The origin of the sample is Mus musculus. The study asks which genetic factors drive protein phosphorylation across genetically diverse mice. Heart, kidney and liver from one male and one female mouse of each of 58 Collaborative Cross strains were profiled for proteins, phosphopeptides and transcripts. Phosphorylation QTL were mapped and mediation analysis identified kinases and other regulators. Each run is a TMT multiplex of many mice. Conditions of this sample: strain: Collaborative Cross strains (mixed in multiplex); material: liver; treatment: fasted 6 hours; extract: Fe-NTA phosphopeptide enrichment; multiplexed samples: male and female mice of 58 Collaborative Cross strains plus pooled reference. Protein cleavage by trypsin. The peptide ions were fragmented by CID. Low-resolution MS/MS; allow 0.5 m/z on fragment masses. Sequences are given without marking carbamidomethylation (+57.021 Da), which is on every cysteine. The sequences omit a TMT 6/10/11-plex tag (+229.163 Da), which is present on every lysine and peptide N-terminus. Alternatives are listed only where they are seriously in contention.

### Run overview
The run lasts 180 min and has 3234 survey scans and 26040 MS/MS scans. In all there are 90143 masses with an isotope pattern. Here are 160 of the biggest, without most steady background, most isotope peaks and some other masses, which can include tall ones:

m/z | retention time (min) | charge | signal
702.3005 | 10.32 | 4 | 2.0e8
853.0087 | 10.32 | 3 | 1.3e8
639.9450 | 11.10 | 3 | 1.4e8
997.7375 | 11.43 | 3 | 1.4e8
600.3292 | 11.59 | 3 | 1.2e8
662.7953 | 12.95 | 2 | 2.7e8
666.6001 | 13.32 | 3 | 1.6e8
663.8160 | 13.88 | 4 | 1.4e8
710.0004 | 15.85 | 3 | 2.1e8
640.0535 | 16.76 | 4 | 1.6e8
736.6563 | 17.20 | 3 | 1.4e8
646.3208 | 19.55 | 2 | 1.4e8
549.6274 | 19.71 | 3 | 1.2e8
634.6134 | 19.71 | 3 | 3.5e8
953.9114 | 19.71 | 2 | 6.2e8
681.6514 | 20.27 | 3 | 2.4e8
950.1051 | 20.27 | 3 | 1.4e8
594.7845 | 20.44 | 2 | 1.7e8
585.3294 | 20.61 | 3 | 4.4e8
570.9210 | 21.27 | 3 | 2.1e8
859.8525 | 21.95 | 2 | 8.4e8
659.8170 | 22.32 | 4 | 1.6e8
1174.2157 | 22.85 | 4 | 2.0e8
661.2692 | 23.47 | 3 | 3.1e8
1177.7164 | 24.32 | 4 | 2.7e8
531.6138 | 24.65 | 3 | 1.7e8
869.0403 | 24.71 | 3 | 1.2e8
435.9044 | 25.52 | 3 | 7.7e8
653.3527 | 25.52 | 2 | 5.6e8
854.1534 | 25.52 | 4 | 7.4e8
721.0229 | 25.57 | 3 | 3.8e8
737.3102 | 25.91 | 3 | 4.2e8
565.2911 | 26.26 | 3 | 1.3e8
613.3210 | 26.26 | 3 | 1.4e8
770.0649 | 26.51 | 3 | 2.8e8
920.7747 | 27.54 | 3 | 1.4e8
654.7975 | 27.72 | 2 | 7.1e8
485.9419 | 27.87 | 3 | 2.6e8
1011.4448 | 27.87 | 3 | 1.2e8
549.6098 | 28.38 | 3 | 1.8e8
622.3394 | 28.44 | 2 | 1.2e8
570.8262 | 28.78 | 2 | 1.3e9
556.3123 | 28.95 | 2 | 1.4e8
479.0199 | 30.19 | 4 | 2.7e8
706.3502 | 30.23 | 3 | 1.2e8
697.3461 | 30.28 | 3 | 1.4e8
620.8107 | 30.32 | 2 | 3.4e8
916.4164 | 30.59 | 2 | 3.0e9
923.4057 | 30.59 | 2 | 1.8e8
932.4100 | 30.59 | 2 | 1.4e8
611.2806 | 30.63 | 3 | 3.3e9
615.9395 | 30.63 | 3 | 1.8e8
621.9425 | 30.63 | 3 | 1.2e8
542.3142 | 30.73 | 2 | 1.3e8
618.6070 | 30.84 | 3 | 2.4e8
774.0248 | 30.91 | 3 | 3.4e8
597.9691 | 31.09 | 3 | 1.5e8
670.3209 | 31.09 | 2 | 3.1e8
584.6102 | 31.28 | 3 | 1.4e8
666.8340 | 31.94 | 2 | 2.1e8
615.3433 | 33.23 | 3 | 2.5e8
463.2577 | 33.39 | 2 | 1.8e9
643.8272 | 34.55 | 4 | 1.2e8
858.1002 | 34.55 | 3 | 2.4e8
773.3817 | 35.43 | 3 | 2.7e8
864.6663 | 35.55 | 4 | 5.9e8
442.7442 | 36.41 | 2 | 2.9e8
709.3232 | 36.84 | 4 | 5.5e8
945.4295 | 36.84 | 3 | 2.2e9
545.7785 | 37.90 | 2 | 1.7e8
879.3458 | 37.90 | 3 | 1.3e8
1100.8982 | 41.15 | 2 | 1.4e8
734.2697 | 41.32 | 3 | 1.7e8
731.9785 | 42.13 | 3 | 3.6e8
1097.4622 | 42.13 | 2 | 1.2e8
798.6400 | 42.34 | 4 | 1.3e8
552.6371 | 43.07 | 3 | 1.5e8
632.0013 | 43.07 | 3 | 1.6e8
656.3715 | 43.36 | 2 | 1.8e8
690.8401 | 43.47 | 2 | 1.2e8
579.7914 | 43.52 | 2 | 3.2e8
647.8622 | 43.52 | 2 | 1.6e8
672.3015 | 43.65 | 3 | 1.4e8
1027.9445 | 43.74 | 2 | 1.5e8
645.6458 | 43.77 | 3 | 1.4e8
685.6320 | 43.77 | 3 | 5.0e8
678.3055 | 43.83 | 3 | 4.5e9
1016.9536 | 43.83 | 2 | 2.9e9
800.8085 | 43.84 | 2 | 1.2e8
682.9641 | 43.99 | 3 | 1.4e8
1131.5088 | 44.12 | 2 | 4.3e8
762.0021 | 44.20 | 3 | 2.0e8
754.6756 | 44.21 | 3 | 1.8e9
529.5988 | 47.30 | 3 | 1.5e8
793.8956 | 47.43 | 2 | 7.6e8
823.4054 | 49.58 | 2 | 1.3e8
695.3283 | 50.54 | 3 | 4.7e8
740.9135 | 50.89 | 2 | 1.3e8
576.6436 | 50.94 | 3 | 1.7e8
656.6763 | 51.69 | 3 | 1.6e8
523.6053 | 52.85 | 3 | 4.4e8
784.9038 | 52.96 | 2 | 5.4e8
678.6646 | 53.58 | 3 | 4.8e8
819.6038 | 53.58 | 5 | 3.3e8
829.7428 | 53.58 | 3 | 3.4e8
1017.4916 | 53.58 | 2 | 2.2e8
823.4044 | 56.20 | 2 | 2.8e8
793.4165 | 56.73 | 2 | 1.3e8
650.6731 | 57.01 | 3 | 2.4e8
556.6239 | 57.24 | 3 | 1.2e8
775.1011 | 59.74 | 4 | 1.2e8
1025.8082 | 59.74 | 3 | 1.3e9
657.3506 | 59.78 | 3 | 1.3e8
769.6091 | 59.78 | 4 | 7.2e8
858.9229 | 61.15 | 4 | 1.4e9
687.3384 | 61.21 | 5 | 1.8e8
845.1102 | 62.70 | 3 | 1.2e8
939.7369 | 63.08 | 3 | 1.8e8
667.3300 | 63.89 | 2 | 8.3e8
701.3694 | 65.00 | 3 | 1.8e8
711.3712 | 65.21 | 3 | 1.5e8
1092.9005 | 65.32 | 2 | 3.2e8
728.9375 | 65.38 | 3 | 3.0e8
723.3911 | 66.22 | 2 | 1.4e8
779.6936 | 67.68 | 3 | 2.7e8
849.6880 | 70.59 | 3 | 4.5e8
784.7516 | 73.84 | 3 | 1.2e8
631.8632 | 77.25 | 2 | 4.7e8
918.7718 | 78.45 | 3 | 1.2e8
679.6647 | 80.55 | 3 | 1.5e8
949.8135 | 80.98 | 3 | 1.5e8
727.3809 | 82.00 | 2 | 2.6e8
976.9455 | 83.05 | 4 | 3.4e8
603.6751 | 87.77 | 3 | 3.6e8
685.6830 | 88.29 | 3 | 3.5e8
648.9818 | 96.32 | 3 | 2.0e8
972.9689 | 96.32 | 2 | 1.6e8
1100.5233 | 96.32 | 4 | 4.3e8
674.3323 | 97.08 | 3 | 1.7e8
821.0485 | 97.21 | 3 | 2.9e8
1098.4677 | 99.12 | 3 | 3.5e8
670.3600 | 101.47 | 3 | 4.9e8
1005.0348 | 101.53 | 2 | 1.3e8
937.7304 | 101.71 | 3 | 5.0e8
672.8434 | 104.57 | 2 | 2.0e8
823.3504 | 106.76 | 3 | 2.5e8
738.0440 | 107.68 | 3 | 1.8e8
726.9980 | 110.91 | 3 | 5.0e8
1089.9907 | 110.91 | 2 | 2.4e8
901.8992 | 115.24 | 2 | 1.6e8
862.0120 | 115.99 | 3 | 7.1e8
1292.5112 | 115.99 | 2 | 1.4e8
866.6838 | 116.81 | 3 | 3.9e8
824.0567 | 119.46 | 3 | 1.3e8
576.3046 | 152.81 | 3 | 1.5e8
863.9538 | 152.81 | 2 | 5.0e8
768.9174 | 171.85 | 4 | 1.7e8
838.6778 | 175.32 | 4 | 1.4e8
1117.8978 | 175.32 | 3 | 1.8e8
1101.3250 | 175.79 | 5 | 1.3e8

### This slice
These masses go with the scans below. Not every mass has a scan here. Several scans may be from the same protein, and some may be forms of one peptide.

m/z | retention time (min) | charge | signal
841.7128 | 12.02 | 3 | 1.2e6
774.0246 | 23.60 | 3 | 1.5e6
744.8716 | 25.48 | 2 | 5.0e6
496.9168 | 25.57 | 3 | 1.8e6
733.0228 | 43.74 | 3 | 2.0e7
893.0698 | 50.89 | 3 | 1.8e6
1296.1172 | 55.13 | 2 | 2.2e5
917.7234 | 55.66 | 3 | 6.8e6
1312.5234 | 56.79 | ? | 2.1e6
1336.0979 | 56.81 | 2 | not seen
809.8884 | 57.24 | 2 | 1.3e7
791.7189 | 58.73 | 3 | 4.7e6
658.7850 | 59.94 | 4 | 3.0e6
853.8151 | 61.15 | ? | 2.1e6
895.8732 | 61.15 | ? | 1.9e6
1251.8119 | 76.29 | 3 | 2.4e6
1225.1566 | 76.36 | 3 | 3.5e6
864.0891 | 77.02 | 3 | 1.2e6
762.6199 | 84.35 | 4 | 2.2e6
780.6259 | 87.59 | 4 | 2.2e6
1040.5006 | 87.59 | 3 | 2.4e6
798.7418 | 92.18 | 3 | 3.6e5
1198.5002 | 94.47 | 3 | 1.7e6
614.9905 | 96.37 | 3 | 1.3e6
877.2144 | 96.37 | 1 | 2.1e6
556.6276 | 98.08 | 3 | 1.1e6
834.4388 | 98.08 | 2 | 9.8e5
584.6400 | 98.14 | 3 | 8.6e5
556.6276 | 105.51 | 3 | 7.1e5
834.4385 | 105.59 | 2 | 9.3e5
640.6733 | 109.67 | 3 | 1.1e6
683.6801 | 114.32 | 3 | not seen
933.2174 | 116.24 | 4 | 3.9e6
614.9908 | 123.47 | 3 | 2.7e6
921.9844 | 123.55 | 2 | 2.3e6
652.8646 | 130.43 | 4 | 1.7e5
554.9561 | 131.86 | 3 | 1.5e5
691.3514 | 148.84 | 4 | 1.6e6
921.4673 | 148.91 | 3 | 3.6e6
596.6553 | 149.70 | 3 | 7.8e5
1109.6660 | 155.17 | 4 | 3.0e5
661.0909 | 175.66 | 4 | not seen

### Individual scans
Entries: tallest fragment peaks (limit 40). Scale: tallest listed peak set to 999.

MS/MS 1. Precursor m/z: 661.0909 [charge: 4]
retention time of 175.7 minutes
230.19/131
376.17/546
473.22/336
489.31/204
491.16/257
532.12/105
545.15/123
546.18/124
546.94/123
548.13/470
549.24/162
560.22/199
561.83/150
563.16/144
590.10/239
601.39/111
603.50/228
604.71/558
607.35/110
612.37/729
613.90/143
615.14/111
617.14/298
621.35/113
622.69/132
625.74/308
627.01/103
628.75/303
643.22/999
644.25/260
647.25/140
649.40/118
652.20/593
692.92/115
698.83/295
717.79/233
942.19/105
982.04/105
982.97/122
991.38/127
Peak identities: y1 +K at 376.17; y3 +GD at 548.13; y10++ at 652.20; b16++ at 991.38; b4-H3PO4 at 560.22; b10-H3PO4++ at 621.35; b16-H3PO4++ at 942.19; b16-H2O++ at 982.04; b3-H2O or y2-H2O at 473.22; y2 or b3 at 491.16; y3 isotope at 549.24
Candidates:
#1 SSSS[Phospho]PELQTLQDILGDLGDK	low
#2 SS[Phospho]SSPELQTLQDILGDLGDK	very low
#3 SSS[Phospho]SPELQTLQDILGDLGDK	very low
#4 S[Phospho]SSSPELQTLQDILGDLGDK	very low
From: Tuberin (Tsc2, Q61037)

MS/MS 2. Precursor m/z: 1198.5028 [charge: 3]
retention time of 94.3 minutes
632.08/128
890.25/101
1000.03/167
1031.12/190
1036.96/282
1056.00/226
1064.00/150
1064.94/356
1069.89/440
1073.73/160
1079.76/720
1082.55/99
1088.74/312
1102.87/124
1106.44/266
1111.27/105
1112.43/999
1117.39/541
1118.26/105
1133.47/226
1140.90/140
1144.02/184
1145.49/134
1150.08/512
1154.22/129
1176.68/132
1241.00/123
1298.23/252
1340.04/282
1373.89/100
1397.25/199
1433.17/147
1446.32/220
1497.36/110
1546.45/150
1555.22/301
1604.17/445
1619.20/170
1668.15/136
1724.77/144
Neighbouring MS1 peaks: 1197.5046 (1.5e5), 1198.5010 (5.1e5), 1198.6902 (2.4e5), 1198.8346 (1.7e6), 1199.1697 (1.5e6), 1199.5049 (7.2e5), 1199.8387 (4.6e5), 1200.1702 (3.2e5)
Peak identities: b6 at 890.25; b16++ at 1000.03; b17++ +E at 1064.94; b18++ +H at 1133.47; b19++ +S at 1176.68; b20++ +Q at 1241.00; b21++ +D at 1298.23; b23++ +T[Phospho]D at 1446.32; b25++ +AE at 1546.45; b25+++ at 1031.12; b26+++ +D at 1069.89; b27+++ +G at 1088.74; b28++ +A at 1668.15; b28+++ at 1112.43; b29+++ +L at 1150.08; b22-H3PO4++ at 1340.04; b23-H3PO4++ at 1397.25; b25-H3PO4++ at 1497.36; b26-H3PO4+++ at 1036.96; b28-H3PO4+++ at 1079.76; b29-H3PO4+++ at 1117.39; a9 at 1145.49; b4 or y6 at 632.08
Candidates:
#1 DDGDEEGLLTHSEEELEHSQDT[Phospho]DAEDGALQ	low
#2 DDGDEEGLLTHSEEELEHS[Phospho]QDTDAEDGALQ	very low
From: RNA-binding protein Raly (Raly, Q64012)

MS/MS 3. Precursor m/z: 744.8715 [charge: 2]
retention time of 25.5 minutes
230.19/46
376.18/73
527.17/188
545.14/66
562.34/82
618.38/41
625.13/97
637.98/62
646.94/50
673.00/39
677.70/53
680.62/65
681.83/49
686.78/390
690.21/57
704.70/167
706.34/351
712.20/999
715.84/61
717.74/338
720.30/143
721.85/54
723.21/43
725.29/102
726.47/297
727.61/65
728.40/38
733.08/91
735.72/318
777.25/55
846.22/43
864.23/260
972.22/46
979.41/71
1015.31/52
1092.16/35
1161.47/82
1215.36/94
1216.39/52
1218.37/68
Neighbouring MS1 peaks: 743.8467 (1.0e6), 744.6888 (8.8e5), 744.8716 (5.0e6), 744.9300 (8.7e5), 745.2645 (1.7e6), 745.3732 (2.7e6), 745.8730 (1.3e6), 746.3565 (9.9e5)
Peak identities: y1 +K at 376.18; y3 +GE at 562.34; y5 +GA at 690.21; y6 +S at 777.25; y7 +S at 864.23; y8 +D at 979.41; b3 +S[Phospho]LD at 625.13; b4 +S at 712.20; y3-NH3 at 545.14; y7-H2O at 846.22; b3-H3PO4 at 527.17; b9-H3PO4 at 1015.31; p-H2O++ at 735.72
Candidates:
#1 S[Phospho]LDSSGAGEK	high
From: Bcl-2-like protein 13 (Bcl2l13, P59017)

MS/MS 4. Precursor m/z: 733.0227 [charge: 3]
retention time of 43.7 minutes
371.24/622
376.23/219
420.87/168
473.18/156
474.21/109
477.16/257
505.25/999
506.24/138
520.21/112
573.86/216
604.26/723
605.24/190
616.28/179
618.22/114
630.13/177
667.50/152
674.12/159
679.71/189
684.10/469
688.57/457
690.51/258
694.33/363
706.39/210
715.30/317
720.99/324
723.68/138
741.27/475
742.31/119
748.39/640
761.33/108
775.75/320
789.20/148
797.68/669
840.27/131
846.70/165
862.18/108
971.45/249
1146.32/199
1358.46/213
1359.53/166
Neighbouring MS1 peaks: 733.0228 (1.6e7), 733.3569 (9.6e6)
Peak identities: y1 +K at 376.23; y2 +E at 505.25; y3 +V at 604.26; y4 +H at 741.27; y4++ at 371.24; y5 +V at 840.27; y5++ at 420.87; y6++ +I at 477.16; y8++ +S[Phospho]D at 618.22; b4 at 674.12; b5 +S at 761.33; b13++ at 846.70; b9-H3PO4 at 1146.32; b9-H3PO4++ at 573.86; b10-H3PO4++ at 630.13; b11-H3PO4 at 1358.46; b12-H3PO4++ at 748.39; b14-H3PO4++ at 862.18; b11-H3PO4++ or b10++ at 679.71; b12++ or b13-H3PO4++ at 797.68; y2 isotope at 506.24; y3 isotope at 605.24; y4 isotope at 742.31; b11-H3PO4 isotope at 1359.53
Candidates:
#1 SENNSSNS[Phospho]DIVHVEK	medium
#2 SENNSS[Phospho]NSDIVHVEK	very low
From: Bcl-2-like protein 13 (Bcl2l13, P59017)

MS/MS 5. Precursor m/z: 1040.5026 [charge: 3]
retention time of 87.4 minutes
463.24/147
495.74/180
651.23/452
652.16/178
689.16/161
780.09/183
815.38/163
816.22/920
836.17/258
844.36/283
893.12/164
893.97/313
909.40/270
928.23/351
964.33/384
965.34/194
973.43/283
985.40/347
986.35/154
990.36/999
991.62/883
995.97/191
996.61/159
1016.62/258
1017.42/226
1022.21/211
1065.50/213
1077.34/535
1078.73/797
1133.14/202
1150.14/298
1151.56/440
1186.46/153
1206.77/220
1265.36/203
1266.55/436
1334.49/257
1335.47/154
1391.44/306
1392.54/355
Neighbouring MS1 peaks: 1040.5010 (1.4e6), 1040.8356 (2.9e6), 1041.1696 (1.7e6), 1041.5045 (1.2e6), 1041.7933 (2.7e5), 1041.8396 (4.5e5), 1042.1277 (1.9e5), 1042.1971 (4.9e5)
Peak identities: y2 +SK at 463.24; y4 +ST at 651.23; y5 +E at 780.09; y7 +PL at 990.36; y7++ at 495.74; y8 +S at 1077.34; y10 +EQ at 1334.49; y13++ +PQA at 816.22; y15++ +GS[Phospho] at 928.23; y16++ +D at 985.40; y18++ +SV at 1078.73; y21++ +TFQ at 1266.55; b5 at 689.16; b6 +F at 836.17; b7 +Q at 964.33; b10 +SVD at 1265.36; b17++ at 1022.21; b18++ +S at 1065.50; b12-H3PO4 at 1391.44; b15-H3PO4++ at 844.36; b18-H3PO4++ at 1016.62; b21-H3PO4++ at 1186.46; b15++ or y6 at 893.12; y7-NH3 or b17-H3PO4++ at 973.43; y4 isotope at 652.16; b7 isotope at 965.34; y10 isotope at 1335.47
Candidates:
#1 DTAATFQSVDGS[Phospho]PQAEQSPLESTSK	fairly high
From: Zinc finger C3HC-type protein 1 (Zc3hc1, Q80YV2)

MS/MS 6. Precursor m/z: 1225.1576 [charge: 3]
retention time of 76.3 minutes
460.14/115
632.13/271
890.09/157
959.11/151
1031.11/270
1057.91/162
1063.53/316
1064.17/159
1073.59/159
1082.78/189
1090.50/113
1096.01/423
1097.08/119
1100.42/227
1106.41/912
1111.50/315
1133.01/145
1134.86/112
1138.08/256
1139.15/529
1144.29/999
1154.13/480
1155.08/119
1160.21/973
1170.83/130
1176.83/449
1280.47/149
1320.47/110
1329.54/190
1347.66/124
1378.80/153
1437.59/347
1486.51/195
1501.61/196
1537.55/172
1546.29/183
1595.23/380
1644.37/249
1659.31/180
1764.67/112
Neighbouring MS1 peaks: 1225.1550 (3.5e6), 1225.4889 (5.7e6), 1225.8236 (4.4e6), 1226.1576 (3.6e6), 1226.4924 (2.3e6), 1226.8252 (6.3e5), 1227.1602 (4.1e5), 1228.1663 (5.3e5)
Peak identities: y20++ at 1160.21; b2 +DD at 460.14; b14++ at 959.11; b17++ +ELE at 1144.29; b20++ +HSQ at 1320.47; b23++ +DTD at 1486.51; b25+++ +AE at 1057.91; b28+++ +DGA at 1139.15; b29++ +L at 1764.67; b29+++ at 1176.83; y20-H3PO4++ at 1111.50; b16-H3PO4++ at 1031.11; b21-H3PO4++ at 1329.54; b25-H3PO4++ at 1537.55; b26-H3PO4+++ at 1063.53; b28-H3PO4+++ at 1106.41; b4 or y6 at 632.13; b27-H3PO4+++ or y19-H2O++ at 1082.78
Candidates:
#1 DDGDEEGLLT[Phospho]HS[Phospho]EEELEHSQDTDAEDGALQ	very low
#2 DDGDEEGLLTHSEEELEHS[Phospho]QDT[Phospho]DAEDGALQ	very low
#3 DDGDEEGLLTHS[Phospho]EEELEHS[Phospho]QDTDAEDGALQ	very low
#4 DDGDEEGLLT[Phospho]HSEEELEHS[Phospho]QDTDAEDGALQ	very low
From: RNA-binding protein Raly (Raly, Q64012), if the peptide is right

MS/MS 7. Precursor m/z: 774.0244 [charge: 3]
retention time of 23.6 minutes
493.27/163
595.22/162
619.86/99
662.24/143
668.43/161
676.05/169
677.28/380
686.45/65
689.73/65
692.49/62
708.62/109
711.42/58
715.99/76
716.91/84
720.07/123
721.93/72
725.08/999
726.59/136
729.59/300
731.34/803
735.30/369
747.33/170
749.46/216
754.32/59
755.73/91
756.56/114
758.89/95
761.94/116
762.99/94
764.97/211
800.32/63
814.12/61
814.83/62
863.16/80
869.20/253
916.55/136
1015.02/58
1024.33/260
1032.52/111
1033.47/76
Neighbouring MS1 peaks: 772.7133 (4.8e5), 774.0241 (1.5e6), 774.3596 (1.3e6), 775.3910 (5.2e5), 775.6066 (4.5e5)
Peak identities: y5 at 595.22; y7 +NC at 869.20; y11++ at 668.43; b12++ at 726.59; b6-H2O at 754.32; b12-H3PO4++ at 677.28; b14-H3PO4++ at 814.83; y10++ or b11-H3PO4++ at 619.86; b15-H3PO4++ or b14++ at 863.16
Candidates:
#1 TGPSLSGRPSS[Phospho]DNCPPPER	low
#2 TGPSLSGRPS[Phospho]SDNCPPPER	very low
#3 TGPSLS[Phospho]GRPSSDNCPPPER	very low
#4 TGPS[Phospho]LSGRPSSDNCPPPER	very low
From: Ras association domain-containing protein 7 (Rassf7, Q9DD19)

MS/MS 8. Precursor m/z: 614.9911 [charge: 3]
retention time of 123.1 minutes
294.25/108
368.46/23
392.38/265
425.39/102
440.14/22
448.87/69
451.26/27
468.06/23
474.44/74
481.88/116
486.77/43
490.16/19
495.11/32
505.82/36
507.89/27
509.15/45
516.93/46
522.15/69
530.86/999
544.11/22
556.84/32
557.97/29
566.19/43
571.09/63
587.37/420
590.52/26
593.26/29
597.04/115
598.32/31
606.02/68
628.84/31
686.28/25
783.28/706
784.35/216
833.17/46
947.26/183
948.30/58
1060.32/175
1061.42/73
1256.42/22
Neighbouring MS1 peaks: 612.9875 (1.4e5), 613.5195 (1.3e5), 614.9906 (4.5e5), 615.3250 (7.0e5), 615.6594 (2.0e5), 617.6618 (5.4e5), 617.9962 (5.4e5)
Peak identities: y4 at 490.16; y5 +P at 587.37; y5++ at 294.25; y7 +PV at 783.28; y7++ at 392.38; y8++ +L at 448.87; y9++ +N at 505.82; b2 +PL at 440.14; b5 +S[Phospho]PE at 833.17; b6 +N at 947.26; b7 +L at 1060.32; b7++ at 530.86; b9 +PV at 1256.42; b3-H3PO4 at 509.15; b6-H3PO4++ at 425.39; b7-H3PO4++ at 481.88; y7 isotope at 784.35; b6 isotope at 948.30; b7 isotope at 1061.42
Candidates:
#1 PLS[Phospho]PENLPVPEVSR	high
From: Coiled-coil domain-containing protein 86 (Ccdc86, Q9JJ89)

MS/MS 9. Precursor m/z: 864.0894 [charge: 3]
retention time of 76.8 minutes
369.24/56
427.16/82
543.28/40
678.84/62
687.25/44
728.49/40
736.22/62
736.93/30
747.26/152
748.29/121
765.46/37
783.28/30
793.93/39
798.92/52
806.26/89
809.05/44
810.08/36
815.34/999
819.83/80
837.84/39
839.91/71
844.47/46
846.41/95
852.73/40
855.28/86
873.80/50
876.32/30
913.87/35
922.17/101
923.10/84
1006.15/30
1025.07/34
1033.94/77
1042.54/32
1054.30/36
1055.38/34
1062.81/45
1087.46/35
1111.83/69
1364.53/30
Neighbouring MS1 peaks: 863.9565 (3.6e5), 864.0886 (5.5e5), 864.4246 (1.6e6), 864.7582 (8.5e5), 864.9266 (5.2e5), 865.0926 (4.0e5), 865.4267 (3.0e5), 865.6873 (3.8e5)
Peak identities: y3 +PPR at 369.24; y7 at 747.26; y8 +E at 876.32; b9++ at 678.84; y15-H2O++ at 855.28; b2-H3PO4 at 427.16; b5-H3PO4 at 765.46; b5-NH3 at 846.41; b10-H3PO4++ at 687.25; b12-H3PO4++ at 809.05; b13-H3PO4++ at 873.80; b14-H3PO4++ at 922.17; b16-H3PO4++ at 1006.15; b17-H3PO4++ at 1062.81
Candidates:
#1 QS[Phospho]PLQNHLEDNEEPPALPPR	fairly high
From: Hematopoietic lineage cell-specific protein (Hcls1, P49710)

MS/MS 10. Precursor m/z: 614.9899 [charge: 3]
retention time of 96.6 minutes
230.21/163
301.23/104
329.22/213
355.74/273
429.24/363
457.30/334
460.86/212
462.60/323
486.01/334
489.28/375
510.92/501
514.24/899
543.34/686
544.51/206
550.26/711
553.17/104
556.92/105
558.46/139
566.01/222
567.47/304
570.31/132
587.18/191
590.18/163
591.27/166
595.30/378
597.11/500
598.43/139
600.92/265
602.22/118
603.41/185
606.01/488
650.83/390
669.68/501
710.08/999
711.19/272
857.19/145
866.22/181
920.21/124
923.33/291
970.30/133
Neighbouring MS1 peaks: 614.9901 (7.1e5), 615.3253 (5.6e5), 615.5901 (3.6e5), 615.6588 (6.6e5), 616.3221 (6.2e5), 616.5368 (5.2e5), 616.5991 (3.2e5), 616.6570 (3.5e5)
Peak identities: y6 at 710.08; y6++ at 355.74; y8 +PL at 920.21; y8++ at 460.86; y9++ +G at 489.28; y11++ +PE at 602.22; y12++ +P at 650.83; b3 +ITV at 543.34; b6 +PPE at 866.22; b7 +G at 923.33; b7++ at 462.60; b8++ +P at 510.92; b9++ +L at 567.47; y11-H3PO4++ at 553.17; b9-H2O++ at 558.46; b3 isotope at 544.51; y6 isotope at 711.19
Candidates:
#1 ITVPPEGPLPSSS[Phospho]PR	low
#2 ITVPPEGPLPSS[Phospho]SPR	very low
#3 ITVPPEGPLPS[Phospho]SSPR	very low
From: Tuberin (Tsc2, Q61037)

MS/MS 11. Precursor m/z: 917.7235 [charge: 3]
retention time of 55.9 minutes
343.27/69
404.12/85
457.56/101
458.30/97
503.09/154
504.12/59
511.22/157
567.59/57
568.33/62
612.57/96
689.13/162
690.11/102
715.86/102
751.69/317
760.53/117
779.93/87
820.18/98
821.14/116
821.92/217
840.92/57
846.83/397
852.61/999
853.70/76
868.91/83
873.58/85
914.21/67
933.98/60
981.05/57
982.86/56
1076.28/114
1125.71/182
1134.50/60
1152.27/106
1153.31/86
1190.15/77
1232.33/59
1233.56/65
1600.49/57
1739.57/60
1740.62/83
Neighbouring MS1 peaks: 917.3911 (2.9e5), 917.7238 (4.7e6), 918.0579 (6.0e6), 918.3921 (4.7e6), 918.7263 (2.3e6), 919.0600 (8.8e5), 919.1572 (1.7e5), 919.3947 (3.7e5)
Peak identities: y3 +QTR at 404.12; y4 +V at 503.09; y6 +GE at 689.13; y8 +PQ at 914.21; y8++ at 457.56; y10 +GT[Phospho] at 1152.27; y11++ +A at 612.57; y13++ +S[Phospho]E at 760.53; b1 +L at 343.27; b3 +PA at 511.22; b9 at 1232.33; b9-H3PO4 at 1134.50; b11-H3PO4++ at 715.86; b13-H3PO4++ at 779.93; b14-H3PO4 at 1739.57; b16-H3PO4++ at 982.86; b18-H3PO4++ at 1076.28; b19-H3PO4++ at 1125.71; b12-H3PO4++ or y13-NH3++ at 751.69; b13-H2O++ or b13-NH3++ at 820.18; y4 isotope at 504.12; y10 isotope at 1153.31
Candidates:
#1 LPAPQEDT[Phospho]AS[Phospho]EAGT[Phospho]PQGEVQTR	medium
From: RNA-binding protein Raly (Raly, Q64012), if the peptide is right

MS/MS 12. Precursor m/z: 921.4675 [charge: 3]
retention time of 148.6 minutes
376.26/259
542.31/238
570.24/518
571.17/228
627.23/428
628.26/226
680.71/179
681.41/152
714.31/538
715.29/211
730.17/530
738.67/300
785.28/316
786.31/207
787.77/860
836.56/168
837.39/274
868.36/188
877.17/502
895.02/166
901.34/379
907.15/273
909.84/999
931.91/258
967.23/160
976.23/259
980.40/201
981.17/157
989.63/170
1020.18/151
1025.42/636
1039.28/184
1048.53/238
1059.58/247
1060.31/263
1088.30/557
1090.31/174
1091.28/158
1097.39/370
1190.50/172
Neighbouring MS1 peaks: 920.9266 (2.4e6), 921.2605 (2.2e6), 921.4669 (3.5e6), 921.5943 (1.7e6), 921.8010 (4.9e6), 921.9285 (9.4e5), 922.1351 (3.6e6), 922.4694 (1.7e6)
Peak identities: y1 +K at 376.26; y3 +PP at 570.24; y4 +G at 627.23; y5 +S at 714.31; y6 +A at 785.28; y9 +GTF at 1090.31; b10++ at 730.17; b15++ at 989.63; b16++ +A at 1025.42; b18++ +SG at 1097.39; b10-H3PO4++ at 680.71; b11-H3PO4++ at 738.67; b15-H2O++ at 980.40; b16-H3PO4++ at 976.23; b17-H2O++ at 1059.58; b7++ or b3-H3PO4 at 542.31; b12-H3PO4++ or b11++ at 787.77; y3 isotope at 571.17; y4 isotope at 628.26; y5 isotope at 715.29; y6 isotope at 786.31
Candidates:
#1 SS[Phospho]RSQLDLFDDVGTFASGPPK	low
#2 SSRS[Phospho]QLDLFDDVGTFASGPPK	very low
#3 S[Phospho]SRSQLDLFDDVGTFASGPPK	very low
From: ADP-ribosylation factor GTPase-activating protein 2 (Arfgap2, Q99K28)

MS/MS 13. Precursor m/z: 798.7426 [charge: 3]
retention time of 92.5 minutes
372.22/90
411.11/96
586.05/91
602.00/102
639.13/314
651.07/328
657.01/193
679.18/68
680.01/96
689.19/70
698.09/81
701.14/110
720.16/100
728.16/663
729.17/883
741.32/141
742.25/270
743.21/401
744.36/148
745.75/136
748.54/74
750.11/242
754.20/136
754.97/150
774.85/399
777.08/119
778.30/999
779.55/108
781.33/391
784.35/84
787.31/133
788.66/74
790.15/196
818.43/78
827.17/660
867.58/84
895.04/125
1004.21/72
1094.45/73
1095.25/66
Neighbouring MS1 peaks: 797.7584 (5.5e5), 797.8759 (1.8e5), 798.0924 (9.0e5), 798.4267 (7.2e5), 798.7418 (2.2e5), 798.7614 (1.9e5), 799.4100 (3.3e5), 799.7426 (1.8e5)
Peak identities: y7 at 743.21; y12++ at 651.07; y15++ +PTG at 778.30; y16++ +P at 827.17; y20++ at 1004.21; b6 at 742.25; b10 at 1094.45; b14++ at 777.08; y12-H3PO4++ or y11++ at 602.00; b14-H3PO4++ or b13++ at 728.16; y7 isotope at 744.36
Candidates:
#1 ASGPLSPPTGPPS[Phospho]PVPM[Oxidation]GPAVR	fairly high
From: Tuberin (Tsc2, Q61037)

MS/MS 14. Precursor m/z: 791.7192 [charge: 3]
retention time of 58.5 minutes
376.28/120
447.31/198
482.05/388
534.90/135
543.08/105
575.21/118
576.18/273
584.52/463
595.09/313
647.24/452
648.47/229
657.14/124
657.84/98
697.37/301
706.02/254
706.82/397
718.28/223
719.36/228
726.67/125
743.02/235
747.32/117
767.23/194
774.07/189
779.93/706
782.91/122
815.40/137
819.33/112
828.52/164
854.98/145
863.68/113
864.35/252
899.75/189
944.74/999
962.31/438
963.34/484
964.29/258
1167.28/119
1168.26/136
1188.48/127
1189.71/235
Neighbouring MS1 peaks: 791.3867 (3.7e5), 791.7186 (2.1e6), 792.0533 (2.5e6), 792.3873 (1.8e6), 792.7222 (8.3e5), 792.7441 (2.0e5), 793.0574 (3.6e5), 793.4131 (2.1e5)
Peak identities: y1 +K at 376.28; y2 +A at 447.31; y3 +E at 576.18; y4 +A at 647.24; y5 +A at 718.28; y7 +PF at 962.31; y9 +PE at 1188.48; y9++ at 595.09; b12++ at 828.52; b13++ +A at 864.35; b14++ +A at 899.75; b10-H3PO4++ at 657.14; b10-H2O++ at 697.37; b12-H2O++ at 819.33; b13-H2O++ at 854.98; b11-H3PO4++ or b10++ at 706.02
Candidates:
#1 RETDGSET[Phospho]PEPFAAEAK	low
#2 RETDGS[Phospho]ETPEPFAAEAK	very low
#3 RET[Phospho]DGSETPEPFAAEAK	very low
From: Staphylococcal nuclease domain-containing protein 1 (Snd1, Q78PY7)

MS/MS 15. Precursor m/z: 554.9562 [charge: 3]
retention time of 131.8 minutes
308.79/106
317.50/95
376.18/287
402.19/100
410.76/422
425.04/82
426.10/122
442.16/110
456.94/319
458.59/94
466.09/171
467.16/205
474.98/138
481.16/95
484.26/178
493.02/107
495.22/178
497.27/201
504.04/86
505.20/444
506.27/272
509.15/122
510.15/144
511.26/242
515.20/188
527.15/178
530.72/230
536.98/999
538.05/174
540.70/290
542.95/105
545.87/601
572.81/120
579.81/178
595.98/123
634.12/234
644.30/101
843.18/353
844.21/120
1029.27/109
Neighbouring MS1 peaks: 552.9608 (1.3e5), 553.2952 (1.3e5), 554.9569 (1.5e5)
Peak identities: y1 +K at 376.18; y2 +E at 505.20; y3 +E at 634.12; y3++ at 317.50; y4++ +W at 410.76; y5++ +L at 467.16; b5 at 843.18; b6 +W at 1029.27; b6++ at 515.20; b7++ +E at 579.81; b6-H3PO4++ at 466.09; b7-H3PO4++ at 530.72; b8++ or y8++ at 644.30; b5 isotope at 844.21
Candidates:
#1 FSS[Phospho]VLWEEK	low
#2 FS[Phospho]SVLWEEK	low
From: Dehydrogenase/reductase SDR family member 4 (Dhrs4, Q99LB2)

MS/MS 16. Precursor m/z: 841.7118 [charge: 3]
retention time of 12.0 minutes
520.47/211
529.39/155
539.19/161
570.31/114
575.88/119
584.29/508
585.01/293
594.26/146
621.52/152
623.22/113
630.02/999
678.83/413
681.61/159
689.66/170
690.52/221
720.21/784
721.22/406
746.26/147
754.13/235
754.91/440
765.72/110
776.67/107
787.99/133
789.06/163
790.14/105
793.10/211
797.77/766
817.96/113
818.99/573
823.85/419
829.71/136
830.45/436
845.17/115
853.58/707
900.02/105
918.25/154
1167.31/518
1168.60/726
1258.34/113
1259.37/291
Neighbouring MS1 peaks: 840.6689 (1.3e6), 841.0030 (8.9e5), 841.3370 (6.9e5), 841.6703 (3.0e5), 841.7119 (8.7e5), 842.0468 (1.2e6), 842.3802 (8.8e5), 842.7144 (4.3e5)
Peak identities: y3 +CSK at 623.22; y4 +P at 720.21; y8 at 1259.37; y8++ at 630.02; y9++ +P at 678.83; b3 +VQH at 594.26; b7++ at 520.47; b8 +Q at 1167.31; b8++ at 584.29; b11++ +PNE at 754.13; b12++ +E at 818.99; y6-H3PO4 at 918.25; b13-H3PO4++ at 853.58; b10++ or y15+++ at 689.66; y4 isotope at 721.22
Candidates:
#1 VQHNGNCQPNEES[Phospho]PCSK	high
From: Splicing regulatory glutamine/lysine-rich protein 1 (Srek1, Q8BZX4)

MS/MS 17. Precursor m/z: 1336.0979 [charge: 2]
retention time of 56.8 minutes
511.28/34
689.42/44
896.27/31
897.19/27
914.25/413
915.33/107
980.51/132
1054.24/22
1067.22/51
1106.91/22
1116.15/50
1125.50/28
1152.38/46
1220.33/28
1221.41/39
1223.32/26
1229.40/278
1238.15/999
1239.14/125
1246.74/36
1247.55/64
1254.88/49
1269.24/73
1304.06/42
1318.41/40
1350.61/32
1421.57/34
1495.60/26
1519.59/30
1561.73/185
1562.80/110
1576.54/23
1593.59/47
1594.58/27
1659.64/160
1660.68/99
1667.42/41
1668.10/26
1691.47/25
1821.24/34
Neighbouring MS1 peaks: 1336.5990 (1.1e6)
Peak identities: y6 at 689.42; y8 +PQ at 914.25; y11 +AGT[Phospho] at 1223.32; y15 at 1691.47; b3 +LPA at 511.28; b7 at 980.51; b13 at 1576.54; y8-H2O at 896.27; y10-H3PO4 at 1054.24; y11-H3PO4 at 1125.50; y15-H3PO4 at 1593.59; b10-H3PO4 at 1221.41; b11-H3PO4 at 1350.61; b14-H3PO4 at 1659.64; y8 isotope at 915.33; y15-H3PO4 isotope at 1594.58; b14-H3PO4 isotope at 1660.68
Candidates:
#1 LPAPQEDTAS[Phospho]EAGT[Phospho]PQGEVQTR	medium
#2 LPAPQEDT[Phospho]ASEAGT[Phospho]PQGEVQTR	very low
From: RNA-binding protein Raly (Raly, Q64012)

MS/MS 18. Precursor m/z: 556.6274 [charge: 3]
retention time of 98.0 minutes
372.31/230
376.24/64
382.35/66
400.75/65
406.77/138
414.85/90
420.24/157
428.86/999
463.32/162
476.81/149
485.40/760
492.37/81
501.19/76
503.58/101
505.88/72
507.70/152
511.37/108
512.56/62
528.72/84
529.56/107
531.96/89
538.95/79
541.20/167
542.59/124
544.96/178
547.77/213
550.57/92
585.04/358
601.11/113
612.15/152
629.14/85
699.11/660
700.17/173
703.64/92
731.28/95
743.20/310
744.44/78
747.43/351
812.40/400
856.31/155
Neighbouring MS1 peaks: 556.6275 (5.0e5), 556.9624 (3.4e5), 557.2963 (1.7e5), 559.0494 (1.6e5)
Peak identities: y4 at 541.20; y5 +A at 612.15; y6 +S at 699.11; y7 +L at 812.40; y7++ at 406.77; y8++ +L at 463.32; b3 +ASL at 501.19; b4 +Q at 629.14; b5 +N at 743.20; b6 +L at 856.31; b6++ at 428.86; b7++ +L at 485.40; b8++ +S at 528.72; b12++ at 747.43; p-H2O+++ at 550.57; y6 isotope at 700.17
Candidates:
#1 ASLQNLLSAS[Phospho]QAR	high
From: Fumarylacetoacetase (Fah, P35505)

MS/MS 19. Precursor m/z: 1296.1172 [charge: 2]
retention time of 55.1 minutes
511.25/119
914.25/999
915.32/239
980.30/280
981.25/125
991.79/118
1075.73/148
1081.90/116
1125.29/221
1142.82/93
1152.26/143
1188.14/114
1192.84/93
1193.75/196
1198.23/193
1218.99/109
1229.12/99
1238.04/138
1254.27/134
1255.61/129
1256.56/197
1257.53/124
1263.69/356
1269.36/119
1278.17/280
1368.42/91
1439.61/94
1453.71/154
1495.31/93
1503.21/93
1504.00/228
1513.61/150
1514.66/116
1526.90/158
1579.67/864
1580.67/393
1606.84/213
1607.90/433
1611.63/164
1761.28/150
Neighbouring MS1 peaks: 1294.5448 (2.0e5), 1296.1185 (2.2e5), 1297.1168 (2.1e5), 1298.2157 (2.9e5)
Peak identities: y8 at 914.25; y10 +GT[Phospho] at 1152.26; y15 at 1611.63; b3 +LPA at 511.25; b7 at 980.30; b11 at 1368.42; y11-H3PO4 at 1125.29; y12-H3PO4 at 1254.27; y15-H3PO4 at 1513.61; y19-H3PO4++ at 991.79; b14-H3PO4 at 1579.67; b12 or y13 at 1439.61; y8 isotope at 915.32; b7 isotope at 981.25; y15-H3PO4 isotope at 1514.66; b14-H3PO4 isotope at 1580.67
Candidates:
#1 LPAPQEDTASEAGT[Phospho]PQGEVQTR	medium
#2 LPAPQEDTAS[Phospho]EAGTPQGEVQTR	very low
From: RNA-binding protein Raly (Raly, Q64012)

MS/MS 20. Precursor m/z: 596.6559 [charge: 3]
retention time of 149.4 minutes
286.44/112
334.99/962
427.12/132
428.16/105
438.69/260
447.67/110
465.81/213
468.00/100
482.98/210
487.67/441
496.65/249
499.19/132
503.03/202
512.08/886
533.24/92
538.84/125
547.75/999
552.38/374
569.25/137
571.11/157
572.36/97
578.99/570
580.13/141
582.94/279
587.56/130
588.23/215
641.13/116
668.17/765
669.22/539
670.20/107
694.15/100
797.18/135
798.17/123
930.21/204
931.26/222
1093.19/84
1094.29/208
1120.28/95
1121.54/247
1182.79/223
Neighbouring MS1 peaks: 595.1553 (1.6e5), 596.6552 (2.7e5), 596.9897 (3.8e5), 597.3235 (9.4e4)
Peak identities: y5 at 571.11; y6 +P at 668.17; y6++ at 334.99; y7 +E at 797.18; y9++ +SL at 499.19; y10 +P at 1094.29; y10++ at 547.75; b4 at 694.15; b8 at 1120.28; y10-H2O++ at 538.84; b8-H3PO4++ at 512.08
Candidates:
#1 ALS[Phospho]LPSLEPPGELR	fairly high
From: Docking protein 3 (Dok3, Q9QZK7)

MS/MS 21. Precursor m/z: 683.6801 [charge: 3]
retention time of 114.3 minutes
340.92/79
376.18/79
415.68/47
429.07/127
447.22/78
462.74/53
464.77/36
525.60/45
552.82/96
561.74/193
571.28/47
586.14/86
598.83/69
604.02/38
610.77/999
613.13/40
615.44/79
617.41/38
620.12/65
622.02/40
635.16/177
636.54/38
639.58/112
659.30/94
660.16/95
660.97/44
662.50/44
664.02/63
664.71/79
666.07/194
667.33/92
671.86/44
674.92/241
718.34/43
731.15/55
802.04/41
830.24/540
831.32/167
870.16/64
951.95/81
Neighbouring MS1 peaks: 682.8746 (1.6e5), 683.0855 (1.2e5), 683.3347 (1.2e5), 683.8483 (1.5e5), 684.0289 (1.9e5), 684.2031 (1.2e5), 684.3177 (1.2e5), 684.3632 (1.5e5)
Peak identities: none made
Candidates: no reliable match

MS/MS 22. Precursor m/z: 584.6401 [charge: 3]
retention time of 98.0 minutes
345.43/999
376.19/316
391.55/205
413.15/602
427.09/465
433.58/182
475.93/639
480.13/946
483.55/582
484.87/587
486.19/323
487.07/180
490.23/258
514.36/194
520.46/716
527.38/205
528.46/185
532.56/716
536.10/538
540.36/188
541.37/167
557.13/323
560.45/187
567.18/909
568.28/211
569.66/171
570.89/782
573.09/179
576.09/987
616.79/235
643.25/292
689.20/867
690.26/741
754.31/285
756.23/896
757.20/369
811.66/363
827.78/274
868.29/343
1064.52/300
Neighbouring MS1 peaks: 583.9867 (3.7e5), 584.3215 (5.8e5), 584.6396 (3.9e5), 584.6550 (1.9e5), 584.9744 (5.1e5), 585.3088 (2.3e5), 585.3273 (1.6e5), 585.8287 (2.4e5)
Peak identities: y6 at 689.20; y6++ at 345.43; y9++ +PAL at 486.19; y10++ +S[Phospho] at 569.66; b7++ at 475.93; b8++ +L at 532.56; y10-H3PO4++ at 520.46; y10-H2O++ at 560.45; b7-H3PO4++ at 427.09; b8-H3PO4++ at 483.55; b12++ or a5 at 754.31
Candidates:
#1 LASNS[Phospho]PALPQAFAR	low
#2 LAS[Phospho]NSPALPQAFAR	very low
From: 26S proteasome non-ATPase regulatory subunit 9 (Psmd9, Q3THC1), if the peptide is right

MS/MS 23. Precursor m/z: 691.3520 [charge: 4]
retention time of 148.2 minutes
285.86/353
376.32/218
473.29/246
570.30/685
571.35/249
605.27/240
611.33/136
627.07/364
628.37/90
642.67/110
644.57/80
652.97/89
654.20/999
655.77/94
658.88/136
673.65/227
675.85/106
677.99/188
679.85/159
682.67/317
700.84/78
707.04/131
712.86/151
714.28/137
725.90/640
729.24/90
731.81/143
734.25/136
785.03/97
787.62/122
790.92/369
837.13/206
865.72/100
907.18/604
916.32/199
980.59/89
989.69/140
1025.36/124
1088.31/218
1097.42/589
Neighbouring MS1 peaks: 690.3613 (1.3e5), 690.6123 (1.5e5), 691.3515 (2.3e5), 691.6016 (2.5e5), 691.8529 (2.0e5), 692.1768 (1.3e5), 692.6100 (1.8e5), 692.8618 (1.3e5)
Peak identities: y1 +K at 376.32; y2 +P at 473.29; y3 +P at 570.30; y3++ at 285.86; y4 +G at 627.07; y5 +S at 714.28; y11++ at 652.97; b13++ at 865.72; b14++ +T at 916.32; b15++ +F at 989.69; b16++ +A at 1025.36; b18++ +SG at 1097.42; b15-H2O++ at 980.59; y3 isotope at 571.35
Candidates:
#1 SSRS[Phospho]QLDLFDDVGTFASGPPK	low
#2 SS[Phospho]RSQLDLFDDVGTFASGPPK	very low
#3 S[Phospho]SRSQLDLFDDVGTFASGPPK	very low
#4 SSRSQLDLFDDVGT[Phospho]FASGPPK	very low
From: ADP-ribosylation factor GTPase-activating protein 2 (Arfgap2, Q99K28)

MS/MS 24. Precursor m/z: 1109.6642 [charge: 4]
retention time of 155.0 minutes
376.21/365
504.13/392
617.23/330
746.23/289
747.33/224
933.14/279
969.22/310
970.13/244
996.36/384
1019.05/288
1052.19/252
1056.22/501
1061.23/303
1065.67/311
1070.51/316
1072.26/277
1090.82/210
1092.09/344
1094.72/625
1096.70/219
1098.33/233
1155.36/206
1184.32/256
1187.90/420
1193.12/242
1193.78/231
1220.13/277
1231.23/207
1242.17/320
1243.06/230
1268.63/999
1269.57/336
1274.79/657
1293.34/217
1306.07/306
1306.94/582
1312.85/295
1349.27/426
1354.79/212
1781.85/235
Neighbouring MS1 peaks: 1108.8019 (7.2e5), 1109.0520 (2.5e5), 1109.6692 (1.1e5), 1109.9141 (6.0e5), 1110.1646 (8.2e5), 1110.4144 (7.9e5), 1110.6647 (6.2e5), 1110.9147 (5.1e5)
Peak identities: none made
Candidates: no confident match

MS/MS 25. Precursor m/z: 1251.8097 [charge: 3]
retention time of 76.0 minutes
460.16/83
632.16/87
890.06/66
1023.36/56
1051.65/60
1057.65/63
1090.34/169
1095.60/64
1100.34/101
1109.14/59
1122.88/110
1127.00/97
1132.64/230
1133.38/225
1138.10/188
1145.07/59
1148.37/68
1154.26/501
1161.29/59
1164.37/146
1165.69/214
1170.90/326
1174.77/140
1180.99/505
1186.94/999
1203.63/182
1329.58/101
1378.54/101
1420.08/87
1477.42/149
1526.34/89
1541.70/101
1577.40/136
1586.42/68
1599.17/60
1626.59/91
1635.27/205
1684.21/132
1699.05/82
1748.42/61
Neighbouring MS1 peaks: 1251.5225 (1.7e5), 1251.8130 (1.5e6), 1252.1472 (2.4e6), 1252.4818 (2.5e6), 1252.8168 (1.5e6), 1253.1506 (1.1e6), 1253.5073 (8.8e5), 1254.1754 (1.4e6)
Peak identities: y12 at 1329.58; b2 +DD at 460.16; b6 at 890.06; b15++ at 1023.36; b23++ at 1526.34; b25++ +AE at 1626.59; b28+++ +DGA at 1165.69; b17-H3PO4++ at 1095.60; b18-H3PO4++ at 1164.37; b23-H3PO4++ at 1477.42; b25-H3PO4+++ at 1051.65; b26-H3PO4+++ at 1090.34; b27-H3PO4+++ at 1109.14; b28-H3PO4++ at 1699.05; b29-H3PO4+++ at 1170.90; y6 or b4 at 632.16; b26+++ or y19-H2O++ at 1122.88; y14-H2O or b25-H3PO4++ at 1577.40
Candidates:
#1 DDGDEEGLLT[Phospho]HS[Phospho]EEELEHS[Phospho]QDTDAEDGALQ	low
#2 DDGDEEGLLT[Phospho]HS[Phospho]EEELEHSQDT[Phospho]DAEDGALQ	very low
#3 DDGDEEGLLTHS[Phospho]EEELEHS[Phospho]QDT[Phospho]DAEDGALQ	very low
From: RNA-binding protein Raly (Raly, Q64012), if the peptide is right

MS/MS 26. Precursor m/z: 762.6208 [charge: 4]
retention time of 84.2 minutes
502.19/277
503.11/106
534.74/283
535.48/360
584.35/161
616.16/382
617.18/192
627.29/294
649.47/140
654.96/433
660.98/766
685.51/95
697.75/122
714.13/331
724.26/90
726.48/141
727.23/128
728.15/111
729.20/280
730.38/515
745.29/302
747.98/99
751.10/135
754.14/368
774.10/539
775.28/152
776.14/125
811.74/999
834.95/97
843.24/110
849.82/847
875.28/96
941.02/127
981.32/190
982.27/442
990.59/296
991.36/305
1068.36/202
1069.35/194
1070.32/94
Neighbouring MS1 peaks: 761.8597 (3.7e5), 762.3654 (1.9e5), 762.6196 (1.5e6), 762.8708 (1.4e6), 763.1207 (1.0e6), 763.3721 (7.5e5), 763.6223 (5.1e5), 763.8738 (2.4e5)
Peak identities: y4 at 502.19; y5 +N at 616.16; y6 +L at 729.20; y9 +PEL at 1068.36; y9++ at 534.74; y12++ +EET at 714.13; b13++ at 875.28; b15++ +ET at 990.59; b11-H3PO4++ at 726.48; b15-H2O++ at 981.32; y4 isotope at 503.11; y5 isotope at 617.18
Candidates:
#1 QTHESSRS[Phospho]DLVAEETPELLNPETR	very low
#2 QTHESS[Phospho]RSDLVAEETPELLNPETR	very low
#3 QTHES[Phospho]SRSDLVAEETPELLNPETR	very low
#4 QT[Phospho]HESSRSDLVAEETPELLNPETR	very low
From: Zinc transporter ZIP4 (Slc39a4, Q78IQ7), if the peptide is right

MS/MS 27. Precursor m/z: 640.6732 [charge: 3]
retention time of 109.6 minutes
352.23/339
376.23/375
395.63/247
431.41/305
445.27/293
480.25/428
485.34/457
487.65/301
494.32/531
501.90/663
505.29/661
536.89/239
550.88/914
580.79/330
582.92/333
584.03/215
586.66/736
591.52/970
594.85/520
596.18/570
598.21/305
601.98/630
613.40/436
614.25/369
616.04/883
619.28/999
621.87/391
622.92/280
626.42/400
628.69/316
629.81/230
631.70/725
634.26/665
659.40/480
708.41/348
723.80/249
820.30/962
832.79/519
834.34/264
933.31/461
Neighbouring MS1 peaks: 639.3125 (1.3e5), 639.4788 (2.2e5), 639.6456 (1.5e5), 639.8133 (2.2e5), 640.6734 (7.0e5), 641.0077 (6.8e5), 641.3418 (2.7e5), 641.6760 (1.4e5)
Peak identities: y1 +K at 376.23; y2 +E at 505.29; y3 +E at 634.26; y4 +W at 820.30; y5 +L at 933.31; b6++ at 494.32; b7++ +L at 550.88; b9++ +WE at 708.41; b4-H3PO4++ at 352.23; b5-H3PO4++ at 395.63; b7-H3PO4++ at 501.90; b9-H3PO4++ at 659.40; b10-H3PO4++ at 723.80
Candidates:
#1 T[Phospho]RFSSVLWEEK	low
#2 TRFS[Phospho]SVLWEEK	low
#3 TRFSS[Phospho]VLWEEK	very low
From: Dehydrogenase/reductase SDR family member 4 (Dhrs4, Q99LB2)

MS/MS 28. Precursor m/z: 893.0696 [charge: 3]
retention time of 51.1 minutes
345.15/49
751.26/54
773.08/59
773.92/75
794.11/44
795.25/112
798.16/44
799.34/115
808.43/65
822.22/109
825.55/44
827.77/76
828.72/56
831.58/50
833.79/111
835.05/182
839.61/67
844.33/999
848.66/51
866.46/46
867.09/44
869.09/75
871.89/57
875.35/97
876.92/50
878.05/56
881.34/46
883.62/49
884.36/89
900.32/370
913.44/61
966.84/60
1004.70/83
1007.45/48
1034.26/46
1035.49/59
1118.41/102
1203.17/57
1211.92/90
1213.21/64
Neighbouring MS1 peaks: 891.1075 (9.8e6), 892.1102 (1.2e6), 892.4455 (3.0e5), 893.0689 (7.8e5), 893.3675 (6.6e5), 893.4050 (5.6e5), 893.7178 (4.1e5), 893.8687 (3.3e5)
Peak identities: y11++ at 799.34; y14++ +EDS[Phospho] at 1004.70; b1 +D at 345.15; b7 at 913.44; b12++ at 822.22; y12-H3PO4++ at 833.79; y18-H3PO4++ at 1118.41; b15-H3PO4++ at 966.84
Candidates:
#1 DGPLGEDS[Phospho]ERYDEEEEAAK	fairly high
From: Glycogen [starch] synthase, muscle (Gys1, Q9Z1E4)

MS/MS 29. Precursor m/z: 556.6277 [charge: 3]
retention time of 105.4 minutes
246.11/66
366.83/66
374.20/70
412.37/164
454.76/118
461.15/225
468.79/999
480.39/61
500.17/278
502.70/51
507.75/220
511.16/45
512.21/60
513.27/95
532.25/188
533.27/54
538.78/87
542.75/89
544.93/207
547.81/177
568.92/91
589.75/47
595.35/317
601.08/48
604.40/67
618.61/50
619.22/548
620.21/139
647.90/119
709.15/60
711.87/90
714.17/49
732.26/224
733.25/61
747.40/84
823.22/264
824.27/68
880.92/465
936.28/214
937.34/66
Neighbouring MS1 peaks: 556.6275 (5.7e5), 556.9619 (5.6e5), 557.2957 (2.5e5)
Peak identities: y2 +AR at 246.11; y3 +Q at 374.20; y4 +S at 461.15; y5 +A at 532.25; y6 +S at 619.22; y7 +L at 732.26; y7++ at 366.83; y9++ +NL at 480.39; b4 at 709.15; b5 +N at 823.22; b5++ at 412.37; b6 +L at 936.28; b6++ at 468.79; b8++ +LS at 568.92; b9++ +A at 604.40; b10++ +S at 647.90; b11++ +Q at 711.87; b12++ +A at 747.40; b9-H2O++ at 595.35; y5 isotope at 533.27; y6 isotope at 620.21; y7 isotope at 733.25; b5 isotope at 824.27; b6 isotope at 937.34
Candidates:
#1 AS[Phospho]LQNLLSASQAR	high
From: Fumarylacetoacetase (Fah, P35505)

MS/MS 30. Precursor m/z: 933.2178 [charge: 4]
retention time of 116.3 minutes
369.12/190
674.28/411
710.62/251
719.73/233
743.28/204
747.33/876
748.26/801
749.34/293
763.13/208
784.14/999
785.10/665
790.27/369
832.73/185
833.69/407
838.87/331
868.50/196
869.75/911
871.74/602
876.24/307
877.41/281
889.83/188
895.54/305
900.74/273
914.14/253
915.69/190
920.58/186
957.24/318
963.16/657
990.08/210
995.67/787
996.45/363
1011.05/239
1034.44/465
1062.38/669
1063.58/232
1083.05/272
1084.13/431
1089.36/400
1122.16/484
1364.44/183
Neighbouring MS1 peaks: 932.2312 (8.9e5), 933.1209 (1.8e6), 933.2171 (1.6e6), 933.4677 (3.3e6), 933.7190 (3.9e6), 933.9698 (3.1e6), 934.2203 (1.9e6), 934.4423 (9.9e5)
Peak identities: y3 +PPR at 369.12; y7 at 747.33; y8 +E at 876.24; b12-H3PO4++ at 784.14; b17-H3PO4+++ at 719.73
Candidates:
#1 EYPVPSLPTRQS[Phospho]PLQNHLEDNEEPPALPPR	very low
#2 EYPVPS[Phospho]LPTRQSPLQNHLEDNEEPPALPPR	very low
#3 EY[Phospho]PVPSLPTRQSPLQNHLEDNEEPPALPPR	very low
From: Hematopoietic lineage cell-specific protein (Hcls1, P49710), if the peptide is right

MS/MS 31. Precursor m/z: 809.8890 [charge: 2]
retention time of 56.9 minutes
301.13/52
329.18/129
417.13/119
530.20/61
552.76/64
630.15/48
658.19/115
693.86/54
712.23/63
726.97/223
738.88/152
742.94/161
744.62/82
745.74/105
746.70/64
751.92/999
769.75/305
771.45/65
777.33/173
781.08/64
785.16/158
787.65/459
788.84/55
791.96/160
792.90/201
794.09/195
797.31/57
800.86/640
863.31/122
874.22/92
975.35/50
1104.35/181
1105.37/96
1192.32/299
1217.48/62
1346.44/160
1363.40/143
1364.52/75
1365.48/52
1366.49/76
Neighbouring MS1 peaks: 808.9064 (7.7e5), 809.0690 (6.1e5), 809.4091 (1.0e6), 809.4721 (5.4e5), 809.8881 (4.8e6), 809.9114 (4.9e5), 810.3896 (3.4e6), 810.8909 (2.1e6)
Peak identities: y3 +IER at 417.13; b1 +V at 329.18; b3 +SN at 530.20; b4 +Q at 658.19; y6-NH3 at 777.33; y7-H3PO4 at 863.31; y10-H3PO4 at 1192.32; b6-H3PO4 at 874.22; b7-H3PO4 at 975.35; b8-H3PO4 at 1104.35; b9-H3PO4 at 1217.48; b10-H3PO4 at 1346.44; a1 at 301.13; a5 at 797.31; p-H2O++ at 800.86
Candidates:
#1 VSNQS[Phospho]FTEIER	fairly high
#2 VSNQSFT[Phospho]EIER	very low
From: ADP-ribosylation factor GTPase-activating protein 2 (Arfgap2, Q99K28)

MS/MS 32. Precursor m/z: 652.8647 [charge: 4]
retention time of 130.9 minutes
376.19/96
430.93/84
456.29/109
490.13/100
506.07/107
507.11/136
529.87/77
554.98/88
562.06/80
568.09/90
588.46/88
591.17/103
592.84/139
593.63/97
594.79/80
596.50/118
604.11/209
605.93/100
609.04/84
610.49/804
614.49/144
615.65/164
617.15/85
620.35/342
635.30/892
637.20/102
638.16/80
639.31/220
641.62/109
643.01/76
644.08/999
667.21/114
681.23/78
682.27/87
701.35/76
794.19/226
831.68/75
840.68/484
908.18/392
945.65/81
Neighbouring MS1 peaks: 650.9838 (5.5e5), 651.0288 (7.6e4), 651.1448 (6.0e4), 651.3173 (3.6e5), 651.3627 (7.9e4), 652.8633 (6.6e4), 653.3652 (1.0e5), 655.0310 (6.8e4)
Peak identities: none made
Candidates: no peptide assigned

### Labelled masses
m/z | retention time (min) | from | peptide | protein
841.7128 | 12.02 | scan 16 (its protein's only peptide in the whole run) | VQHNGNCQPNEES[Phospho]PCSK | Srek1 (rests on one peptide)
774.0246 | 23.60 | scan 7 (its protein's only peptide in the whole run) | TGPSLSGRPSS[Phospho]DNCPPPER (site uncertain) | Rassf7 (rests on one peptide)
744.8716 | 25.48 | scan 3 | S[Phospho]LDSSGAGEK | Bcl2l13
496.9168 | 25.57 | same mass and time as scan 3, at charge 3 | S[Phospho]LDSSGAGEK | Bcl2l13
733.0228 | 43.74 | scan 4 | SENNSSNS[Phospho]DIVHVEK (site uncertain) | Bcl2l13
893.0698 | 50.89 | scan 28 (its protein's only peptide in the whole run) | DGPLGEDS[Phospho]ERYDEEEEAAK | Gys1 (rests on one peptide)
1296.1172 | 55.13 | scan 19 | LPAPQEDTASEAGT[Phospho]PQGEVQTR (site uncertain) | Raly
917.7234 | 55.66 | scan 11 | LPAPQEDT[Phospho]AS[Phospho]EAGT[Phospho]PQGEVQTR (uncertain) | Raly, if the peptide is right
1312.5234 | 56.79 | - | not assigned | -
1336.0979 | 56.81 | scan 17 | LPAPQEDTAS[Phospho]EAGT[Phospho]PQGEVQTR (site uncertain) | Raly
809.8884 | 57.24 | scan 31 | VSNQS[Phospho]FTEIER (site uncertain) | Arfgap2
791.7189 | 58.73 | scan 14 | RETDGSET[Phospho]PEPFAAEAK (site uncertain) | Snd1
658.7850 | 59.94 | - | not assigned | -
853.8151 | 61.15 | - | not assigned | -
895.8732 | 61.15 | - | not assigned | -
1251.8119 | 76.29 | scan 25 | DDGDEEGLLT[Phospho]HS[Phospho]EEELEHS[Phospho]QDTDAEDGALQ (only a guess) | Raly, if the peptide is right
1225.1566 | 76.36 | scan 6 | DDGDEEGLLT[Phospho]HS[Phospho]EEELEHSQDTDAEDGALQ (only a guess) | Raly, if the peptide is right
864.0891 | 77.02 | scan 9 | QS[Phospho]PLQNHLEDNEEPPALPPR | Hcls1
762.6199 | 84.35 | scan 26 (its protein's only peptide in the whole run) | QTHESSRS[Phospho]DLVAEETPELLNPETR (only a guess) | Slc39a4, if the peptide is right (rests on one peptide)
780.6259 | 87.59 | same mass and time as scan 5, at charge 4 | DTAATFQSVDGS[Phospho]PQAEQSPLESTSK | Zc3hc1
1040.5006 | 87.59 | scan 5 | DTAATFQSVDGS[Phospho]PQAEQSPLESTSK | Zc3hc1
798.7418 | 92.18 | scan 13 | ASGPLSPPTGPPS[Phospho]PVPM[Oxidation]GPAVR | Tsc2
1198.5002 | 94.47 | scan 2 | DDGDEEGLLTHSEEELEHSQDT[Phospho]DAEDGALQ (site uncertain) | Raly
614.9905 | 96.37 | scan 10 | ITVPPEGPLPSSS[Phospho]PR (site uncertain) | Tsc2
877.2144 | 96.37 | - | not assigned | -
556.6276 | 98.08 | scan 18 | ASLQNLLSAS[Phospho]QAR | Fah
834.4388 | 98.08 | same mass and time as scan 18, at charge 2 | ASLQNLLSAS[Phospho]QAR | Fah
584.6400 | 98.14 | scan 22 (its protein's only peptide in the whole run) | LASNS[Phospho]PALPQAFAR (uncertain) | Psmd9, if the peptide is right (rests on one peptide)
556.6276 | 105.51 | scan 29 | AS[Phospho]LQNLLSASQAR | Fah
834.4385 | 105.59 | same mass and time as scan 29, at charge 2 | AS[Phospho]LQNLLSASQAR | Fah
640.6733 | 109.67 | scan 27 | T[Phospho]RFSSVLWEEK (site uncertain) | Dhrs4
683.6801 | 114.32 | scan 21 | not assigned | -
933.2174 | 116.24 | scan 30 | EYPVPSLPTRQS[Phospho]PLQNHLEDNEEPPALPPR (only a guess) | Hcls1, if the peptide is right
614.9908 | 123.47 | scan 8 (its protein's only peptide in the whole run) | PLS[Phospho]PENLPVPEVSR | Ccdc86 (rests on one peptide)
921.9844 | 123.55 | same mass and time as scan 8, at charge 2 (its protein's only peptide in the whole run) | PLS[Phospho]PENLPVPEVSR | Ccdc86 (rests on one peptide)
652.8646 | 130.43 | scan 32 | not assigned | -
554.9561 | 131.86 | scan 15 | FSS[Phospho]VLWEEK (site uncertain) | Dhrs4
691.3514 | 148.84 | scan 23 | SSRS[Phospho]QLDLFDDVGTFASGPPK (site uncertain) | Arfgap2
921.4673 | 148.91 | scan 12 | SS[Phospho]RSQLDLFDDVGTFASGPPK (site uncertain) | Arfgap2
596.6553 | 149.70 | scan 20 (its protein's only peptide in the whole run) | ALS[Phospho]LPSLEPPGELR | Dok3 (rests on one peptide)
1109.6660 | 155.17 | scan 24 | not assigned | -
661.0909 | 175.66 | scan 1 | SSSS[Phospho]PELQTLQDILGDLGDK (site uncertain) | Tsc2

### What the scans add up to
- Scans 1, 10 and 13: 3 peptides of Tuberin (Tsc2, Q61037). These scans cover residues 659-680, 1386-1405 and 1440-1454 of its 1814 residues.
- Scans 2, 17 and 19: 2 peptides of RNA-binding protein Raly (Raly, Q64012). These scans cover residues 261-312 of its 312 residues. Scans 6, 11 and 25 may belong here too.
- Scans 3 and 4: 2 peptides of Bcl-2-like protein 13 (Bcl2l13, P59017). These scans cover residues 285-309 of its 434 residues.
- Scans 12, 23 and 31: 2 peptides of ADP-ribosylation factor GTPase-activating protein 2 (Arfgap2, Q99K28). These scans cover residues 235-245 and 336-356 of its 520 residues.
- Scans 15 and 27: 2 peptides of Dehydrogenase/reductase SDR family member 4 (Dhrs4, Q99LB2). These scans cover residues 218-228 of its 279 residues.